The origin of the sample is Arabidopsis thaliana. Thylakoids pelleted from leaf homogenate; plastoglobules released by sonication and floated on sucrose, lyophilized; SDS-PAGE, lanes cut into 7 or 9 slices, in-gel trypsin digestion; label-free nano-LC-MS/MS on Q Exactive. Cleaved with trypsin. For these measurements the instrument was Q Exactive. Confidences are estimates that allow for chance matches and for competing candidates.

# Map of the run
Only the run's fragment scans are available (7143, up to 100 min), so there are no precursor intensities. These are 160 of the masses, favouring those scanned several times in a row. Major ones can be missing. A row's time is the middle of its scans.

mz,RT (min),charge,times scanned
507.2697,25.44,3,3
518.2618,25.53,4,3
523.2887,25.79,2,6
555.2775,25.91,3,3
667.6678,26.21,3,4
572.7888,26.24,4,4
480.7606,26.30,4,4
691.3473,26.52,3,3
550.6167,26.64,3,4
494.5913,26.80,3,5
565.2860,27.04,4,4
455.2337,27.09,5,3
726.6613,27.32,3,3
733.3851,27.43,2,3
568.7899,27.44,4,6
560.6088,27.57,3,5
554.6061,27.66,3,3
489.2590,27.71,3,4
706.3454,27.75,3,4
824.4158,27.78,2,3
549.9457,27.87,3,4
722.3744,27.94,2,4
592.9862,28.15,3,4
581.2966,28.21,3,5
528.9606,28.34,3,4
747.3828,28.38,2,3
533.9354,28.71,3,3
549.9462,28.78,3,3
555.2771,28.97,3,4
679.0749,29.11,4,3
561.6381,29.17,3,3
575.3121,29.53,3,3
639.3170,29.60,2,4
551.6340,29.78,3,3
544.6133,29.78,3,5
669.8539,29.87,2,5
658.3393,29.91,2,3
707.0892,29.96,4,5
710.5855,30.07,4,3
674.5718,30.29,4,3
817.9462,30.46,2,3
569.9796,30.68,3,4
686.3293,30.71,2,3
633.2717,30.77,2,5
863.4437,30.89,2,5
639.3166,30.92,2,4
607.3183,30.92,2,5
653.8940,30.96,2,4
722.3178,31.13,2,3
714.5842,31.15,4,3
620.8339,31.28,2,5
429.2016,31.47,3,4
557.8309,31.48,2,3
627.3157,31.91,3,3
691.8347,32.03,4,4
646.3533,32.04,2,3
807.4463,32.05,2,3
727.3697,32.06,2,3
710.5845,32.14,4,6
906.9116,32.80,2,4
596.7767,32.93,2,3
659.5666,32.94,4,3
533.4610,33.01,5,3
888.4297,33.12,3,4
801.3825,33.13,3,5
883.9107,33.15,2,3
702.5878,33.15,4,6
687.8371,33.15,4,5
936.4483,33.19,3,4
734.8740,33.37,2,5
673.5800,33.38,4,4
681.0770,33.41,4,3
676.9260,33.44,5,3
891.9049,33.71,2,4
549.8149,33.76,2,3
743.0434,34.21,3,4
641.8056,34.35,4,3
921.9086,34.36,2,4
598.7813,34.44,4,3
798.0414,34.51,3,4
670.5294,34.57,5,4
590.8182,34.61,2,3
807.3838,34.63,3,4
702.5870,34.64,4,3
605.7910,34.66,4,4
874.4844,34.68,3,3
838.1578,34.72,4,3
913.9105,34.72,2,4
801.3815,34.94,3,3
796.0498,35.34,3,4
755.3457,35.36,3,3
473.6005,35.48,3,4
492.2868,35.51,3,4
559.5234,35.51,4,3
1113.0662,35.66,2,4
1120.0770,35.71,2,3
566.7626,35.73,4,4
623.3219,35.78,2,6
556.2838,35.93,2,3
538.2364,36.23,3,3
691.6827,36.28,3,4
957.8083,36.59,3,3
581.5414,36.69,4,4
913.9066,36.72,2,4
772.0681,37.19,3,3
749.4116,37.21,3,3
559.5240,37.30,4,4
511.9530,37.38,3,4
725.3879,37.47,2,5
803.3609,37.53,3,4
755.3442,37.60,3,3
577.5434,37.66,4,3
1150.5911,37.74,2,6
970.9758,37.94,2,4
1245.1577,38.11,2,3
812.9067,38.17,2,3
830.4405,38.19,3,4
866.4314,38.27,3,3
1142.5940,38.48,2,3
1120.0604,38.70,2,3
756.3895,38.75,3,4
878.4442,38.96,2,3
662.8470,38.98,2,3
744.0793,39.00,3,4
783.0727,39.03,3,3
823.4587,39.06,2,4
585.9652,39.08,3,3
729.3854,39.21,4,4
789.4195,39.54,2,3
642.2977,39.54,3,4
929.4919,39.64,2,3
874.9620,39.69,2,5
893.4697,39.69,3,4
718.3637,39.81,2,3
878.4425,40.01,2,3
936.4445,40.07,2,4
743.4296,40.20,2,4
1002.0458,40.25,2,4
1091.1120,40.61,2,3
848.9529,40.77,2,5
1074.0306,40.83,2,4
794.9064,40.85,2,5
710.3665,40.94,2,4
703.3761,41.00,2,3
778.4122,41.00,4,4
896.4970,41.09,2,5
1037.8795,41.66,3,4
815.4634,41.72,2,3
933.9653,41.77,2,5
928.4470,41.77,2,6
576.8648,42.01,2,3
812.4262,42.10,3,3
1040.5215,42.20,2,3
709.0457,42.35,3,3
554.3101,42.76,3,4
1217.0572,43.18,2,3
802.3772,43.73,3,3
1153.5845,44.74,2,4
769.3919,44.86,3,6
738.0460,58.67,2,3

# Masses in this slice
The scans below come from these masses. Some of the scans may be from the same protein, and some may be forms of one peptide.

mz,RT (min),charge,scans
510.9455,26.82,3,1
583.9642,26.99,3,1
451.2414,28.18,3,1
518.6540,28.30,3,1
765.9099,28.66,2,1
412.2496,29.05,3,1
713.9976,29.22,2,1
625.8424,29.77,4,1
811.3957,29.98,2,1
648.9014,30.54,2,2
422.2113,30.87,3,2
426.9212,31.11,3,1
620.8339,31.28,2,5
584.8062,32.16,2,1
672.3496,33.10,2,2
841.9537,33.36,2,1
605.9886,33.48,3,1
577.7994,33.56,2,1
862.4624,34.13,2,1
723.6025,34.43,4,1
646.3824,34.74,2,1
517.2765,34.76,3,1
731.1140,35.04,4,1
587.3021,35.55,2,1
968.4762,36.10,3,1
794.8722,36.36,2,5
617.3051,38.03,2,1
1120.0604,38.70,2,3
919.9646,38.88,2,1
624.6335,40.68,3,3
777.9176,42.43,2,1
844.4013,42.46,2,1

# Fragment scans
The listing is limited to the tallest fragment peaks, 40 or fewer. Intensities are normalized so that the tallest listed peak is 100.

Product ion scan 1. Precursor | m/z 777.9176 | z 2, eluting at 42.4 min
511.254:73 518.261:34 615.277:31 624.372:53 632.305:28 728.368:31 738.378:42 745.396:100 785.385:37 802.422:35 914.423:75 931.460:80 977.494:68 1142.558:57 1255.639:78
First choice: AEAFVNLGEPNIPIA (confidence 99%)
Peak identities:
m/z 518.261: b5
m/z 615.277: b6-NH3
m/z 624.372: y6
m/z 632.305: b6
m/z 728.368: b7-NH3
m/z 745.396: b7
m/z 785.385: b8-NH3
m/z 802.422: b8
m/z 914.423: b9-NH3
m/z 931.460: b9
m/z 1142.558: b11
m/z 1255.639: b12

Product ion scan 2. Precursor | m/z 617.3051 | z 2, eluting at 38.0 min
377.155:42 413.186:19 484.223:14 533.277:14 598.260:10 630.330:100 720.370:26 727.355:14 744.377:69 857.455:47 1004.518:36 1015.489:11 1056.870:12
First choice: DNFLNPWEAK (confidence 99%)
Peak identities:
m/z 377.155: b3
m/z 413.186: int PWE
m/z 484.223: int PWEA
m/z 533.277: y4
m/z 630.330: y5
m/z 727.355: y6-NH3
m/z 744.377: y6
m/z 857.455: y7
m/z 1004.518: y8

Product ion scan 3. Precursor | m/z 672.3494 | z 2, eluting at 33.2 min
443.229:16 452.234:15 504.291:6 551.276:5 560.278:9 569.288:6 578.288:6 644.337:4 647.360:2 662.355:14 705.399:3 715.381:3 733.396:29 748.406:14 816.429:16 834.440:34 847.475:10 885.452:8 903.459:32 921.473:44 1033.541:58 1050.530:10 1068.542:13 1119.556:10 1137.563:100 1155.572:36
First choice: KFVESAATSFSVA (confidence 95%)
Peak identities:
m/z 452.234: b9-H2O 2+
m/z 569.288: b11-H2O 2+
m/z 578.288: b11 2+
m/z 644.337: b6-H2O
m/z 662.355: b6
m/z 705.399: a7
m/z 715.381: b7-H2O
m/z 733.396: b7
m/z 816.429: b8-H2O
m/z 834.440: b8
m/z 903.459: b9-H2O
m/z 921.473: b9
m/z 1050.530: b10-H2O
m/z 1068.542: b10
m/z 1137.563: b11-H2O
m/z 1155.572: b11

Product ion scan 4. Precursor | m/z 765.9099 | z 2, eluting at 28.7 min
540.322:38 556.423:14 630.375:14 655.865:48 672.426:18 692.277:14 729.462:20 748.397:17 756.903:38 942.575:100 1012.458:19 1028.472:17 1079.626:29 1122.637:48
First choice: GYSGSHGGVVGSVLVR (confidence 90%)
Peak identities:
m/z 540.322: y11 2+
m/z 655.865: y14 2+
m/z 729.462: y7
m/z 756.903: p-H2O 2+
m/z 942.575: y10
m/z 1079.626: y11

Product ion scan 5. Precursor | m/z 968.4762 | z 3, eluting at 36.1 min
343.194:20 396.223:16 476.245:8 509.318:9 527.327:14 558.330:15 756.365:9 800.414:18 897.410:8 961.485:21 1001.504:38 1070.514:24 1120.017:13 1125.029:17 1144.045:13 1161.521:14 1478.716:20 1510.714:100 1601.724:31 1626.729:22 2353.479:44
First choice: TLQALQYIQENPDEVC(+57.02)PAGW(+31.99)KPGEK (confidence 35%); or other (confidence 65%)
Peak identities:
m/z 343.194: b3
m/z 396.223: b4-H2O
m/z 509.318: b5-H2O
m/z 527.327: b5
m/z 558.330: y5
m/z 800.414: b7-H2O
m/z 1001.504: y9
m/z 1125.029: y19 2+
m/z 1161.521: y10
m/z 1601.724: y14

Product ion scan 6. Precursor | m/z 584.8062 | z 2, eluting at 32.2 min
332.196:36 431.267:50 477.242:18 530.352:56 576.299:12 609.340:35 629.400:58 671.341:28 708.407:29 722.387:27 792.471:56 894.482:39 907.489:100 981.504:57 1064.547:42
First choice: NFDYVVVNAK (confidence 99%)
Peak identities:
m/z 332.196: y3
m/z 431.267: y4
m/z 477.242: int DYVV
m/z 576.299: p-NH3 2+
m/z 629.400: y6
m/z 792.471: y7
m/z 907.489: y8

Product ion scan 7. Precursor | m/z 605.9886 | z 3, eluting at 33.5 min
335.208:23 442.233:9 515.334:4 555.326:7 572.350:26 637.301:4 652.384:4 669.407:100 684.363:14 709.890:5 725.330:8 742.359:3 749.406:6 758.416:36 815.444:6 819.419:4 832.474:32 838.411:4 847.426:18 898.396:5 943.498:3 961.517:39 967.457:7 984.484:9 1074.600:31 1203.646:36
First choice: WNPSKEIEYPGQVLR (confidence 99%)
Peak identities:
m/z 335.208: y6 2+
m/z 442.233: int PSKE
m/z 515.334: y4
m/z 555.326: y5-NH3
m/z 572.350: y5
m/z 652.384: y6-NH3
m/z 669.407: y6
m/z 684.363: int PSKEIE
m/z 709.890: y12 2+
m/z 725.330: b6-NH3
m/z 742.359: b6
m/z 749.406: y13-H2O 2+
m/z 758.416: y13 2+
m/z 815.444: y14 2+
m/z 832.474: y7
m/z 838.411: b7-NH3
m/z 943.498: y8-H2O
m/z 961.517: y8
m/z 967.457: b8-NH3
m/z 984.484: b8
m/z 1074.600: y9
m/z 1203.646: y10

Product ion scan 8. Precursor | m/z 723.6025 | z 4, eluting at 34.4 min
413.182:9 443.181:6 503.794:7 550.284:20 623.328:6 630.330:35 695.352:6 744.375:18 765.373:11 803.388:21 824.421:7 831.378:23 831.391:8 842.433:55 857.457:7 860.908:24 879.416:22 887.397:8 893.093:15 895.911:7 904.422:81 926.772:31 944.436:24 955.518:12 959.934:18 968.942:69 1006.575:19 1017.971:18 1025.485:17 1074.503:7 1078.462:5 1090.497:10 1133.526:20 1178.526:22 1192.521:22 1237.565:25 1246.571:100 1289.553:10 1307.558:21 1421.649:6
Compared with scan 2, this peptide measures about 1657.79 Da heavier. Shared peaks include scan 2's y5, y6 and y7.
First choice: ITGKPESEIESDTDRDNFLNPWEAK (confidence 99%)
Peak identities:
m/z 413.182: int PWE
m/z 443.181: int PESE
m/z 630.330: y5
m/z 695.352: y11 2+
m/z 744.375: y6
m/z 803.388: y13 2+
m/z 824.421: b8-H2O
m/z 831.378: y21 3+
m/z 842.433: b8
m/z 857.457: y7
m/z 860.908: y14 2+
m/z 893.093: y23 3+
m/z 895.911: y15-NH3 2+
m/z 904.422: y15 2+
m/z 926.772: y24 3+
m/z 944.436: b17 2+
m/z 955.518: b9
m/z 959.934: y16-H2O 2+
m/z 968.942: y16 2+
m/z 1017.971: b18 2+
m/z 1025.485: y17 2+
m/z 1074.503: b19 2+
m/z 1133.526: y19 2+
m/z 1237.565: y21-H2O 2+
m/z 1246.571: y21 2+

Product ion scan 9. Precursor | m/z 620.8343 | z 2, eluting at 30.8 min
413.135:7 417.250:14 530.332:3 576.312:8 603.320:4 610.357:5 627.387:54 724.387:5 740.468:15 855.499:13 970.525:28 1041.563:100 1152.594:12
First choice: AQADDLPLVGNK (confidence 99%)
Peak identities:
m/z 417.250: y4
m/z 530.332: y5
m/z 576.312: y11-H2O 2+
m/z 610.357: y6-NH3
m/z 627.387: y6
m/z 740.468: y7
m/z 855.499: y8
m/z 970.525: y9
m/z 1041.563: y10
m/z 1152.594: y11-NH3

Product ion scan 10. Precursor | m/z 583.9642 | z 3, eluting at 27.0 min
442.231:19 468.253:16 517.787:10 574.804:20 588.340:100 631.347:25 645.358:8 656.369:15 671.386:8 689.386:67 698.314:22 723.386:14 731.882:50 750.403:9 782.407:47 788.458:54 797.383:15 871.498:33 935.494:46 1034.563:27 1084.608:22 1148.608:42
First choice: DATSNLNVM(+15.99)VTPTDKK (confidence 99%)
Peak identities:
m/z 442.231: int PTDK
m/z 468.253: y8 2+
m/z 517.787: y9 2+
m/z 574.804: y10 2+
m/z 588.340: y5
m/z 631.347: y11 2+
m/z 671.386: y6-H2O
m/z 689.386: y6
m/z 698.314: b7-H2O
m/z 723.386: y13-NH3 2+
m/z 731.882: y13 2+
m/z 782.407: y14 2+
m/z 788.458: y7
m/z 797.383: b8-H2O
m/z 871.498: y8-CH4SO
m/z 935.494: y8
m/z 1034.563: y9
m/z 1084.608: y10-CH4SO
m/z 1148.608: y10

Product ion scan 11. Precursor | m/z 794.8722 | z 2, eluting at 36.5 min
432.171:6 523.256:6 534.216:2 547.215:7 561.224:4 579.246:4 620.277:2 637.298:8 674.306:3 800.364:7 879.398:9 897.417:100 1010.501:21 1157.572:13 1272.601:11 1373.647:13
First choice: TNTDFLPYNGDGFK (confidence 99%)
Peak identities:
m/z 523.256: y5
m/z 547.215: int PYNGD
m/z 579.246: b5
m/z 620.277: y6-NH3
m/z 637.298: y6
m/z 800.364: y7
m/z 879.398: y8-H2O
m/z 897.417: y8
m/z 1010.501: y9
m/z 1157.572: y10
m/z 1272.601: y11
m/z 1373.647: y12

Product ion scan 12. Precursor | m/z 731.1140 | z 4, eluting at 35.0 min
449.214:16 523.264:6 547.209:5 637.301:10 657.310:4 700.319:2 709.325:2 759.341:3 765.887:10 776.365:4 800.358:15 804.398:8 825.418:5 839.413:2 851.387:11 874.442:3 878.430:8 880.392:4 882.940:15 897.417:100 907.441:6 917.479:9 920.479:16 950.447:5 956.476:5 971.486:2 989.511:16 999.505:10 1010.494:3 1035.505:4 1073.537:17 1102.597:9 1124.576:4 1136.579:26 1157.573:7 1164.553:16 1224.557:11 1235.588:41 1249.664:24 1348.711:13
Compared with scan 11, this peptide measures about 1332.70 Da heavier. The peaks in common include scan 11's y5, y6, y7, y8, y9 and y10.
First choice: AYGEAANVFGKPKTNTDFLPYNGDGFK (confidence 90%)
Peak identities:
m/z 449.214: y8 2+
m/z 523.264: y5
m/z 637.301: y6
m/z 759.341: b8-NH3
m/z 765.887: b15-H2O 2+
m/z 776.365: b8
m/z 800.358: y7
m/z 825.418: b16 2+
m/z 880.392: y8-NH3
m/z 882.940: b17 2+
m/z 897.417: y8
m/z 907.441: y16 2+
m/z 956.476: b18 2+
m/z 971.486: y17 2+
m/z 1010.494: y9
m/z 1073.537: y19 2+
m/z 1157.573: y10

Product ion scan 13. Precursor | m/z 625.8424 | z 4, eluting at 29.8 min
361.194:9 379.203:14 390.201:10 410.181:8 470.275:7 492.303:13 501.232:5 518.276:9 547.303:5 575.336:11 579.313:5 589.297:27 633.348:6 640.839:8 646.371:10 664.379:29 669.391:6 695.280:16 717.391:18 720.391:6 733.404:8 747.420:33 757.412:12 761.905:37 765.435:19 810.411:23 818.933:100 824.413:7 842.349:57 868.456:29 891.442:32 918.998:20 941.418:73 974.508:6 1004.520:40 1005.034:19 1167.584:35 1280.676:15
First choice: HQLITATVNGGKLYIC(+71.04)KAQAGDK (confidence 90%)
Peak identities:
m/z 361.194: b3-H2O
m/z 379.203: b3
m/z 390.201: y4
m/z 501.232: y5-NH3
m/z 518.276: b10 2+
m/z 575.336: b5-H2O
m/z 579.313: y16 3+
m/z 589.297: y6
m/z 640.839: y11 2+
m/z 646.371: b6-H2O
m/z 664.379: b6
m/z 717.391: y7
m/z 733.404: y13 2+
m/z 747.420: b7-H2O
m/z 761.905: y14 2+
m/z 765.435: b7
m/z 810.411: y15-NH3 2+
m/z 818.933: y15 2+
m/z 868.456: y16 2+
m/z 891.442: y8
m/z 918.998: y17 2+
m/z 1004.520: y9
m/z 1005.034: y19 2+
m/z 1167.584: y10
m/z 1280.676: y11

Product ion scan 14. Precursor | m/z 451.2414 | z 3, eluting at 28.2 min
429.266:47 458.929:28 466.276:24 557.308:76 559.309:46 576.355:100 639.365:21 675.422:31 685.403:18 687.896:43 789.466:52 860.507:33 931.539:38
First choice: AYGEAANVFGKPK (confidence 99%)
Peak identities:
m/z 466.276: y9 2+
m/z 559.309: y11 2+
m/z 576.355: y5
m/z 675.422: y6
m/z 789.466: y7
m/z 860.507: y8
m/z 931.539: y9

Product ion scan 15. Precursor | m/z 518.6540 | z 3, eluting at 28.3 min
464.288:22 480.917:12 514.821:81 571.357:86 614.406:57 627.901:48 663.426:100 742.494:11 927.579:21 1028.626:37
First choice: DIALITGQKPIKTR (confidence 99%)
Peak identities:
m/z 464.288: y8 2+
m/z 514.821: y9 2+
m/z 571.357: y10 2+
m/z 614.406: y5
m/z 627.901: y11 2+
m/z 663.426: y12 2+
m/z 742.494: y6
m/z 927.579: y8
m/z 1028.626: y9

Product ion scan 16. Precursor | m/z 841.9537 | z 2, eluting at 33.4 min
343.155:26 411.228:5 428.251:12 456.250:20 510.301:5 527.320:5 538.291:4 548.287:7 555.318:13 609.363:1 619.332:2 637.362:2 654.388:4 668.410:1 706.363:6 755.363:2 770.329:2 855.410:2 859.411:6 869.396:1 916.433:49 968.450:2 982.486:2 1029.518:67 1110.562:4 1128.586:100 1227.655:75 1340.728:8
First choice: RGIEVIM(+15.99)DVVLNHTA (confidence 70%); or other (confidence 30%)
Peak identities:
m/z 456.250: b4
m/z 527.320: a5
m/z 538.291: b5-NH3
m/z 555.318: b5
m/z 668.410: b6
m/z 755.363: y14-NH3 2+
m/z 1029.518: b9
m/z 1110.562: y10-H2O
m/z 1128.586: b10
m/z 1227.655: y11

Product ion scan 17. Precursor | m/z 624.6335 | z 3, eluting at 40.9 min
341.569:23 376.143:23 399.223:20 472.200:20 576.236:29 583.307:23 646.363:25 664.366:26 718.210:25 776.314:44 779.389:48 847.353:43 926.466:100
First choice: AP(+15.99)DFEAEAVFDQEFIK (confidence 35%); or other (confidence 65%)
Peak identities:
m/z 576.236: b5
m/z 646.363: y5-H2O
m/z 664.366: y5
m/z 776.314: b7
m/z 779.389: y6
m/z 847.353: b8
m/z 926.466: y7

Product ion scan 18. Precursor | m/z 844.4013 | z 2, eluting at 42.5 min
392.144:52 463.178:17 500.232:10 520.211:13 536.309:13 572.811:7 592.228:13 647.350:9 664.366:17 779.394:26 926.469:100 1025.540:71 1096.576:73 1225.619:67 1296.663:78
First choice: DFEAEAVFDQEFIK (confidence 99%)
Peak identities:
m/z 392.144: b3
m/z 463.178: b4
m/z 536.309: y4
m/z 592.228: b5
m/z 647.350: y5-NH3
m/z 664.366: y5
m/z 779.394: y6
m/z 926.469: y7
m/z 1025.540: y8
m/z 1096.576: y9
m/z 1225.619: y10
m/z 1296.663: y11

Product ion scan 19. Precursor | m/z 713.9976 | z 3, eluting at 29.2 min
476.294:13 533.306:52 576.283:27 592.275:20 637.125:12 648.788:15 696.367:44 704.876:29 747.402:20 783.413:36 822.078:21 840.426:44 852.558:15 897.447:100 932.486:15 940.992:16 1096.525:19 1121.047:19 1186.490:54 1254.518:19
First choice: YKDGVLM(+15.99)ASDM(+15.99)GGSYGSTLR (confidence 90%)
Peak identities:
m/z 533.306: y5
m/z 696.367: y6
m/z 783.413: y7
m/z 840.426: y8
m/z 897.447: y9

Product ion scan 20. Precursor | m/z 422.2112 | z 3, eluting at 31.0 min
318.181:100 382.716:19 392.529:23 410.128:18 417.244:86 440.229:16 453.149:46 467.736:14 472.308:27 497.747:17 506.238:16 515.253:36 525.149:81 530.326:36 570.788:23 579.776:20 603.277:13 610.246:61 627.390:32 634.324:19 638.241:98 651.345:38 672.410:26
Against scan 9, this peptide measures about 23.96 Da heavier. Recurring here: that scan's y4, y5 and y6.
First choice: AQADDLPLVGNK plus an aluminium ion in place of three protons (+23.958 Da), site not determined (confidence 90%)
Peak identities:
m/z 318.181: y3
m/z 417.244: y4
m/z 440.229: y8 2+
m/z 497.747: y9 2+
m/z 525.149: b5
m/z 530.326: y5
m/z 610.246: a6
m/z 627.390: y6
m/z 638.241: b6

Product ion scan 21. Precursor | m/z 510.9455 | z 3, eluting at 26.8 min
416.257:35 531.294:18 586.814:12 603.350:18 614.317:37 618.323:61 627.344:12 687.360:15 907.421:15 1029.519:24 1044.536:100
First choice: SALSKPESISDAAVR (confidence 90%)
Peak identities:
m/z 416.257: y4
m/z 531.294: y5
m/z 586.814: y11 2+
m/z 618.323: y6
m/z 1044.536: y10

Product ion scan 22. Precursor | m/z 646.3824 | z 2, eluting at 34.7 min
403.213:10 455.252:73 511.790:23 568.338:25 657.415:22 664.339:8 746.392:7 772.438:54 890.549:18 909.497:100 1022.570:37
First choice: GVLIHDQGIALR (confidence 90%)
Peak identities:
m/z 455.252: y8 2+
m/z 511.790: y9 2+
m/z 568.338: y10 2+
m/z 657.415: y6
m/z 746.392: b7-NH3
m/z 772.438: y7
m/z 909.497: y8

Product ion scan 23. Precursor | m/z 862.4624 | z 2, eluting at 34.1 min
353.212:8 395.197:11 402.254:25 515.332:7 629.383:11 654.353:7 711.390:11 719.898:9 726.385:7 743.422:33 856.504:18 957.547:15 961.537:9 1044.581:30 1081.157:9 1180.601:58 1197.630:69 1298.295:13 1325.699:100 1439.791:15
First choice: EGVIQH(+15.99)STINNLGIGR (confidence 90%)
Peak identities:
m/z 515.332: y5
m/z 629.383: y6
m/z 654.353: y12-H2O 2+
m/z 711.390: y13-NH3 2+
m/z 719.898: y13 2+
m/z 726.385: y7-NH3
m/z 743.422: y7
m/z 856.504: y8
m/z 957.547: y9
m/z 1044.581: y10
m/z 1180.601: y11-NH3
m/z 1197.630: y11
m/z 1325.699: y12

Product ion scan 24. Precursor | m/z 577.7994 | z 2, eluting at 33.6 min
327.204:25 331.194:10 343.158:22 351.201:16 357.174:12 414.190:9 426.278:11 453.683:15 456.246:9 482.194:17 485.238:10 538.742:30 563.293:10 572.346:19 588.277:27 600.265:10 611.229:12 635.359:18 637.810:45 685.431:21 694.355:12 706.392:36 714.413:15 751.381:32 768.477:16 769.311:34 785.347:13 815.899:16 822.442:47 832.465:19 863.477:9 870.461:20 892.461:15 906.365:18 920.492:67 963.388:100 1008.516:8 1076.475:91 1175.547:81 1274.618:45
First choice: none found

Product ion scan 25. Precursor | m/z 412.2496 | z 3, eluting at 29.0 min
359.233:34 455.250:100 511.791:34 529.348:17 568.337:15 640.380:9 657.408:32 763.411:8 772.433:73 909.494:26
Compared with scan 22, the neutral mass is about 57.02 Da lighter. The peaks in common include scan 22's y6, y7, y8, y8 2+, y9 2+ and y10 2+.
First choice: VLIHDQGIALR (confidence 99%)
Peak identities:
m/z 455.250: y8 2+
m/z 511.791: y9 2+
m/z 529.348: y5
m/z 568.337: y10 2+
m/z 640.380: y6-NH3
m/z 657.408: y6
m/z 763.411: b7
m/z 772.433: y7
m/z 909.494: y8

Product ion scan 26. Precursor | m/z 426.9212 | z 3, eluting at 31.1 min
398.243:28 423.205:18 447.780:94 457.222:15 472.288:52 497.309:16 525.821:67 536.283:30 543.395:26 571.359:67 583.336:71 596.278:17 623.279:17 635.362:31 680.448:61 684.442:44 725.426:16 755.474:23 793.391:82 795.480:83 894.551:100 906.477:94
First choice: IDGVVDHGLIIK (confidence 99%)
Peak identities:
m/z 398.243: y7 2+
m/z 423.205: int DHGL
m/z 447.780: y8 2+
m/z 497.309: y9 2+
m/z 525.821: y10 2+
m/z 543.395: y5
m/z 583.336: y11 2+
m/z 680.448: y6
m/z 793.391: b8
m/z 795.480: y7
m/z 894.551: y8
m/z 906.477: b9

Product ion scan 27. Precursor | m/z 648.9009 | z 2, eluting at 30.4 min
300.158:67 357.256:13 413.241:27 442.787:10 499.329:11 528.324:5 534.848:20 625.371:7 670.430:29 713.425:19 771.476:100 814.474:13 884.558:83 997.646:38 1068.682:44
Against scan 15, the neutral mass is about 257.15 Da lighter. Shifted by that mass, divided by the ion's charge: scan 15's y5 to 357.256 (y3 here), y8 to 670.430 (y6 here), y9 to 771.476 (y7 here), y10 2+ to 442.787 (y8 2+ here), y11 2+ to 499.329 (y9 2+ here).
First choice: DIALITGQKPIK (confidence 99%)
Peak identities:
m/z 300.158: b3
m/z 357.256: y3
m/z 413.241: b4
m/z 442.787: y8 2+
m/z 499.329: y9 2+
m/z 534.848: y10 2+
m/z 670.430: y6
m/z 771.476: y7
m/z 884.558: y8
m/z 997.646: y9
m/z 1068.682: y10

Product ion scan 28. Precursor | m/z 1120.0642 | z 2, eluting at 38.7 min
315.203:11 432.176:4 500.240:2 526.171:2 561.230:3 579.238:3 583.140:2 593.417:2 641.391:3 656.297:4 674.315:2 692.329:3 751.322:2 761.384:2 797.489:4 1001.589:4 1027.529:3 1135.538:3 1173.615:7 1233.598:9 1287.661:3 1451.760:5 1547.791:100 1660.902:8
First choice: TNTDFLPYNGDGFK(+27.99)VQVPAK (confidence 40%); or other (confidence 60%)
Peak identities:
m/z 315.203: y3
m/z 432.176: b4
m/z 561.230: b5-H2O
m/z 579.238: b5
m/z 641.391: y6
m/z 674.315: b6-H2O
m/z 692.329: b6
m/z 797.489: y7
m/z 1001.589: y9
m/z 1173.615: y11
m/z 1287.661: y12
m/z 1547.791: y14
m/z 1660.902: y15

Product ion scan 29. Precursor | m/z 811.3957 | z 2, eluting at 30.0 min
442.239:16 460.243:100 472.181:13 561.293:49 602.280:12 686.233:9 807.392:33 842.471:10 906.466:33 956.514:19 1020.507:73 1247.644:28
Against scan 10, this peptide measures about 128.09 Da lighter. Shifted by that mass: scan 10's y5 to 460.243 (y4 here), y6 to 561.293 (y5 here), y8 to 807.392 (y7 here), y9 to 906.466 (y8 here), y10 to 1020.507 (y9 here).
First choice: DATSNLNVM(+15.99)VTPTDK (confidence 90%)
Peak identities:
m/z 460.243: y4
m/z 561.293: y5
m/z 602.280: b6
m/z 807.392: y7
m/z 842.471: y8-CH4SO
m/z 906.466: y8
m/z 956.514: y9-CH4SO
m/z 1020.507: y9
m/z 1247.644: y11

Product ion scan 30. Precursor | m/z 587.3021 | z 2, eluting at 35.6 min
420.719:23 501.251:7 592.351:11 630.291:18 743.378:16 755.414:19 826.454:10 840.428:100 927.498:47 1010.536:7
First choice: YGIPLEYYR (confidence 99%)
Peak identities:
m/z 420.719: y6 2+
m/z 501.251: y3
m/z 630.291: y4
m/z 743.378: y5
m/z 840.428: y6
m/z 1010.536: y8

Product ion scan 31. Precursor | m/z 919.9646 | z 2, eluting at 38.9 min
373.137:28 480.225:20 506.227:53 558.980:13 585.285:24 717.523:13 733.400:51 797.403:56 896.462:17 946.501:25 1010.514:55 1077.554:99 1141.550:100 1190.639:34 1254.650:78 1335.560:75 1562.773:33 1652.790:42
First choice: LVDEQIMNVGFISM(+15.99)AR (confidence 90%)
Peak identities:
m/z 373.137: int DEQ
m/z 480.225: y4
m/z 585.285: b5
m/z 733.400: y7-CH4SO
m/z 797.403: y7
m/z 896.462: y8
m/z 1010.514: y9
m/z 1077.554: y10-CH4SO
m/z 1141.550: y10
m/z 1190.639: y11-CH4SO
m/z 1254.650: y11
m/z 1562.773: y14-CH4SO

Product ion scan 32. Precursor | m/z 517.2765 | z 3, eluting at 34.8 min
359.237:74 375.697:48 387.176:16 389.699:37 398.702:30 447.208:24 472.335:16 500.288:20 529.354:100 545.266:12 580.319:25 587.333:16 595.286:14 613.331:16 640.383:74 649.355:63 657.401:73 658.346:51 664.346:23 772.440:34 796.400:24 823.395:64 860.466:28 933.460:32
First choice: SFGVLIHDQGIALR + an aluminium ion in place of three protons (+23.958 Da) (site open) (confidence 90%)
Peak identities:
m/z 359.237: y3
m/z 389.699: y7-H2O 2+
m/z 398.702: y7 2+
m/z 447.208: b8 2+
m/z 472.335: y4
m/z 529.354: y5
m/z 580.319: y10 2+
m/z 640.383: y6-NH3
m/z 649.355: y12-H2O 2+
m/z 657.401: y6
m/z 658.346: y12 2+
m/z 796.400: y7
m/z 933.460: y8

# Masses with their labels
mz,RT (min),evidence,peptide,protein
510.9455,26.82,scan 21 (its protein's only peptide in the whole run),SALSKPESISDAAVR,PRA1B4 (rests on one peptide)
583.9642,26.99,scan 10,DATSNLNVM(+15.99)VTPTDKK,PSBP1
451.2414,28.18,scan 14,AYGEAANVFGKPK,PSBP1
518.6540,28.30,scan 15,DIALITGQKPIKTR,RPL5
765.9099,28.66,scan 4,GYSGSHGGVVGSVLVR,Maf-like protein (A0A1P8BDL4)
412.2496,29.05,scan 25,VLIHDQGIALR,BAS1
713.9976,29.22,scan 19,YKDGVLM(+15.99)ASDM(+15.99)GGSYGSTLR,PBG1
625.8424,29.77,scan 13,HQLITATVNGGKLYIC(+71.04)KAQAGDK,PSBP1 (or a close relative)
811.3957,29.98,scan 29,DATSNLNVM(+15.99)VTPTDK,PSBP1
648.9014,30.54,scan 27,DIALITGQKPIK,RPL5
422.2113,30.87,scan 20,"AQADDLPLVGNK, carrying an aluminium ion in place of three protons (+23.958 Da) at an undetermined site",BAS1 (or a close relative)
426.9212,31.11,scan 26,IDGVVDHGLIIK,RPI4
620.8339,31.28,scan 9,AQADDLPLVGNK,BAS1 (or a close relative)
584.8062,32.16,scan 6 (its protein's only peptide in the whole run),NFDYVVVNAK,GK3 (rests on one peptide)
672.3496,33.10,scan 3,KFVESAATSFSVA,PSBP1
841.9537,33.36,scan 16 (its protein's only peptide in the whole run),RGIEVIM(+15.99)DVVLNHTA (uncertain),"ISA1, if the peptide is right (rests on one peptide)"
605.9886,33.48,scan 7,WNPSKEIEYPGQVLR,PSBP1
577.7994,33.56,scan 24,unknown,-
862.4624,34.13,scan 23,EGVIQH(+15.99)STINNLGIGR,BAS1 (or a close relative)
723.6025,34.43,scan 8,ITGKPESEIESDTDRDNFLNPWEAK,CLPP3
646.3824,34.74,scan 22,GVLIHDQGIALR,BAS1
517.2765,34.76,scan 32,SFGVLIHDQGIALR + an aluminium ion in place of three protons (+23.958 Da) (site open),BAS1
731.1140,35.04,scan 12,AYGEAANVFGKPKTNTDFLPYNGDGFK,PSBP1
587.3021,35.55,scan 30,YGIPLEYYR,RPI4
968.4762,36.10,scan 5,TLQALQYIQENPDEVC(+57.02)PAGW(+31.99)KPGEK (only a guess),"BAS1, if the peptide is right"
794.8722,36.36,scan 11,TNTDFLPYNGDGFK,PSBP1
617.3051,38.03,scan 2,DNFLNPWEAK,CLPP3
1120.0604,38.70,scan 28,TNTDFLPYNGDGFK(+27.99)VQVPAK (only a guess),"PSBP1, if the peptide is right"
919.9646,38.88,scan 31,LVDEQIMNVGFISM(+15.99)AR,GSTU5
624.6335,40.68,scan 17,AP(+15.99)DFEAEAVFDQEFIK (only a guess),"BAS1 (or a close relative), if the peptide is right"
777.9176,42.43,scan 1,AEAFVNLGEPNIPIA,FSD3
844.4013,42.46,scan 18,DFEAEAVFDQEFIK,BAS1 (or a close relative)

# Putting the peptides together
- Scans 2 and 8: 2 peptides of ATP-dependent Clp protease proteolytic subunit 3, chloroplastic (CLPP3, Q9SXJ6). These scans cover residues 223-247 of its 309 residues.
- Scans 3, 7, 10, 11, 12, 13, 14 and 29: 8 peptides of Oxygen-evolving enhancer protein 2-1, chloroplastic (PSBP1, Q42029). These scans cover residues 78-104, 111-125, 131-146, 221-243 and 251-263 of its 263 residues. 1 of the peptides could also come from a close relative. Scan 28 may belong here too.
- Scans 9, 18, 20, 22, 23, 25 and 32: 6 peptides of 2-Cys peroxiredoxin BAS1, chloroplastic (BAS1, Q96291). These scans cover residues 67-78, 81-94, 182-195 and 203-218 of its 266 residues. 3 of the peptides could also come from a close relative. Scans 5 and 17 may belong here too.
- Scans 15 and 27: 2 peptides of Large ribosomal subunit protein uL5c (RPL5, O04603). These scans cover residues 111-124 of its 262 residues.
- Scans 26 and 30: 2 peptides of Probable ribose-5-phosphate isomerase 4, chloroplastic (RPI4, Q9FI13). These scans cover residues 101-109 and 249-260 of its 296 residues.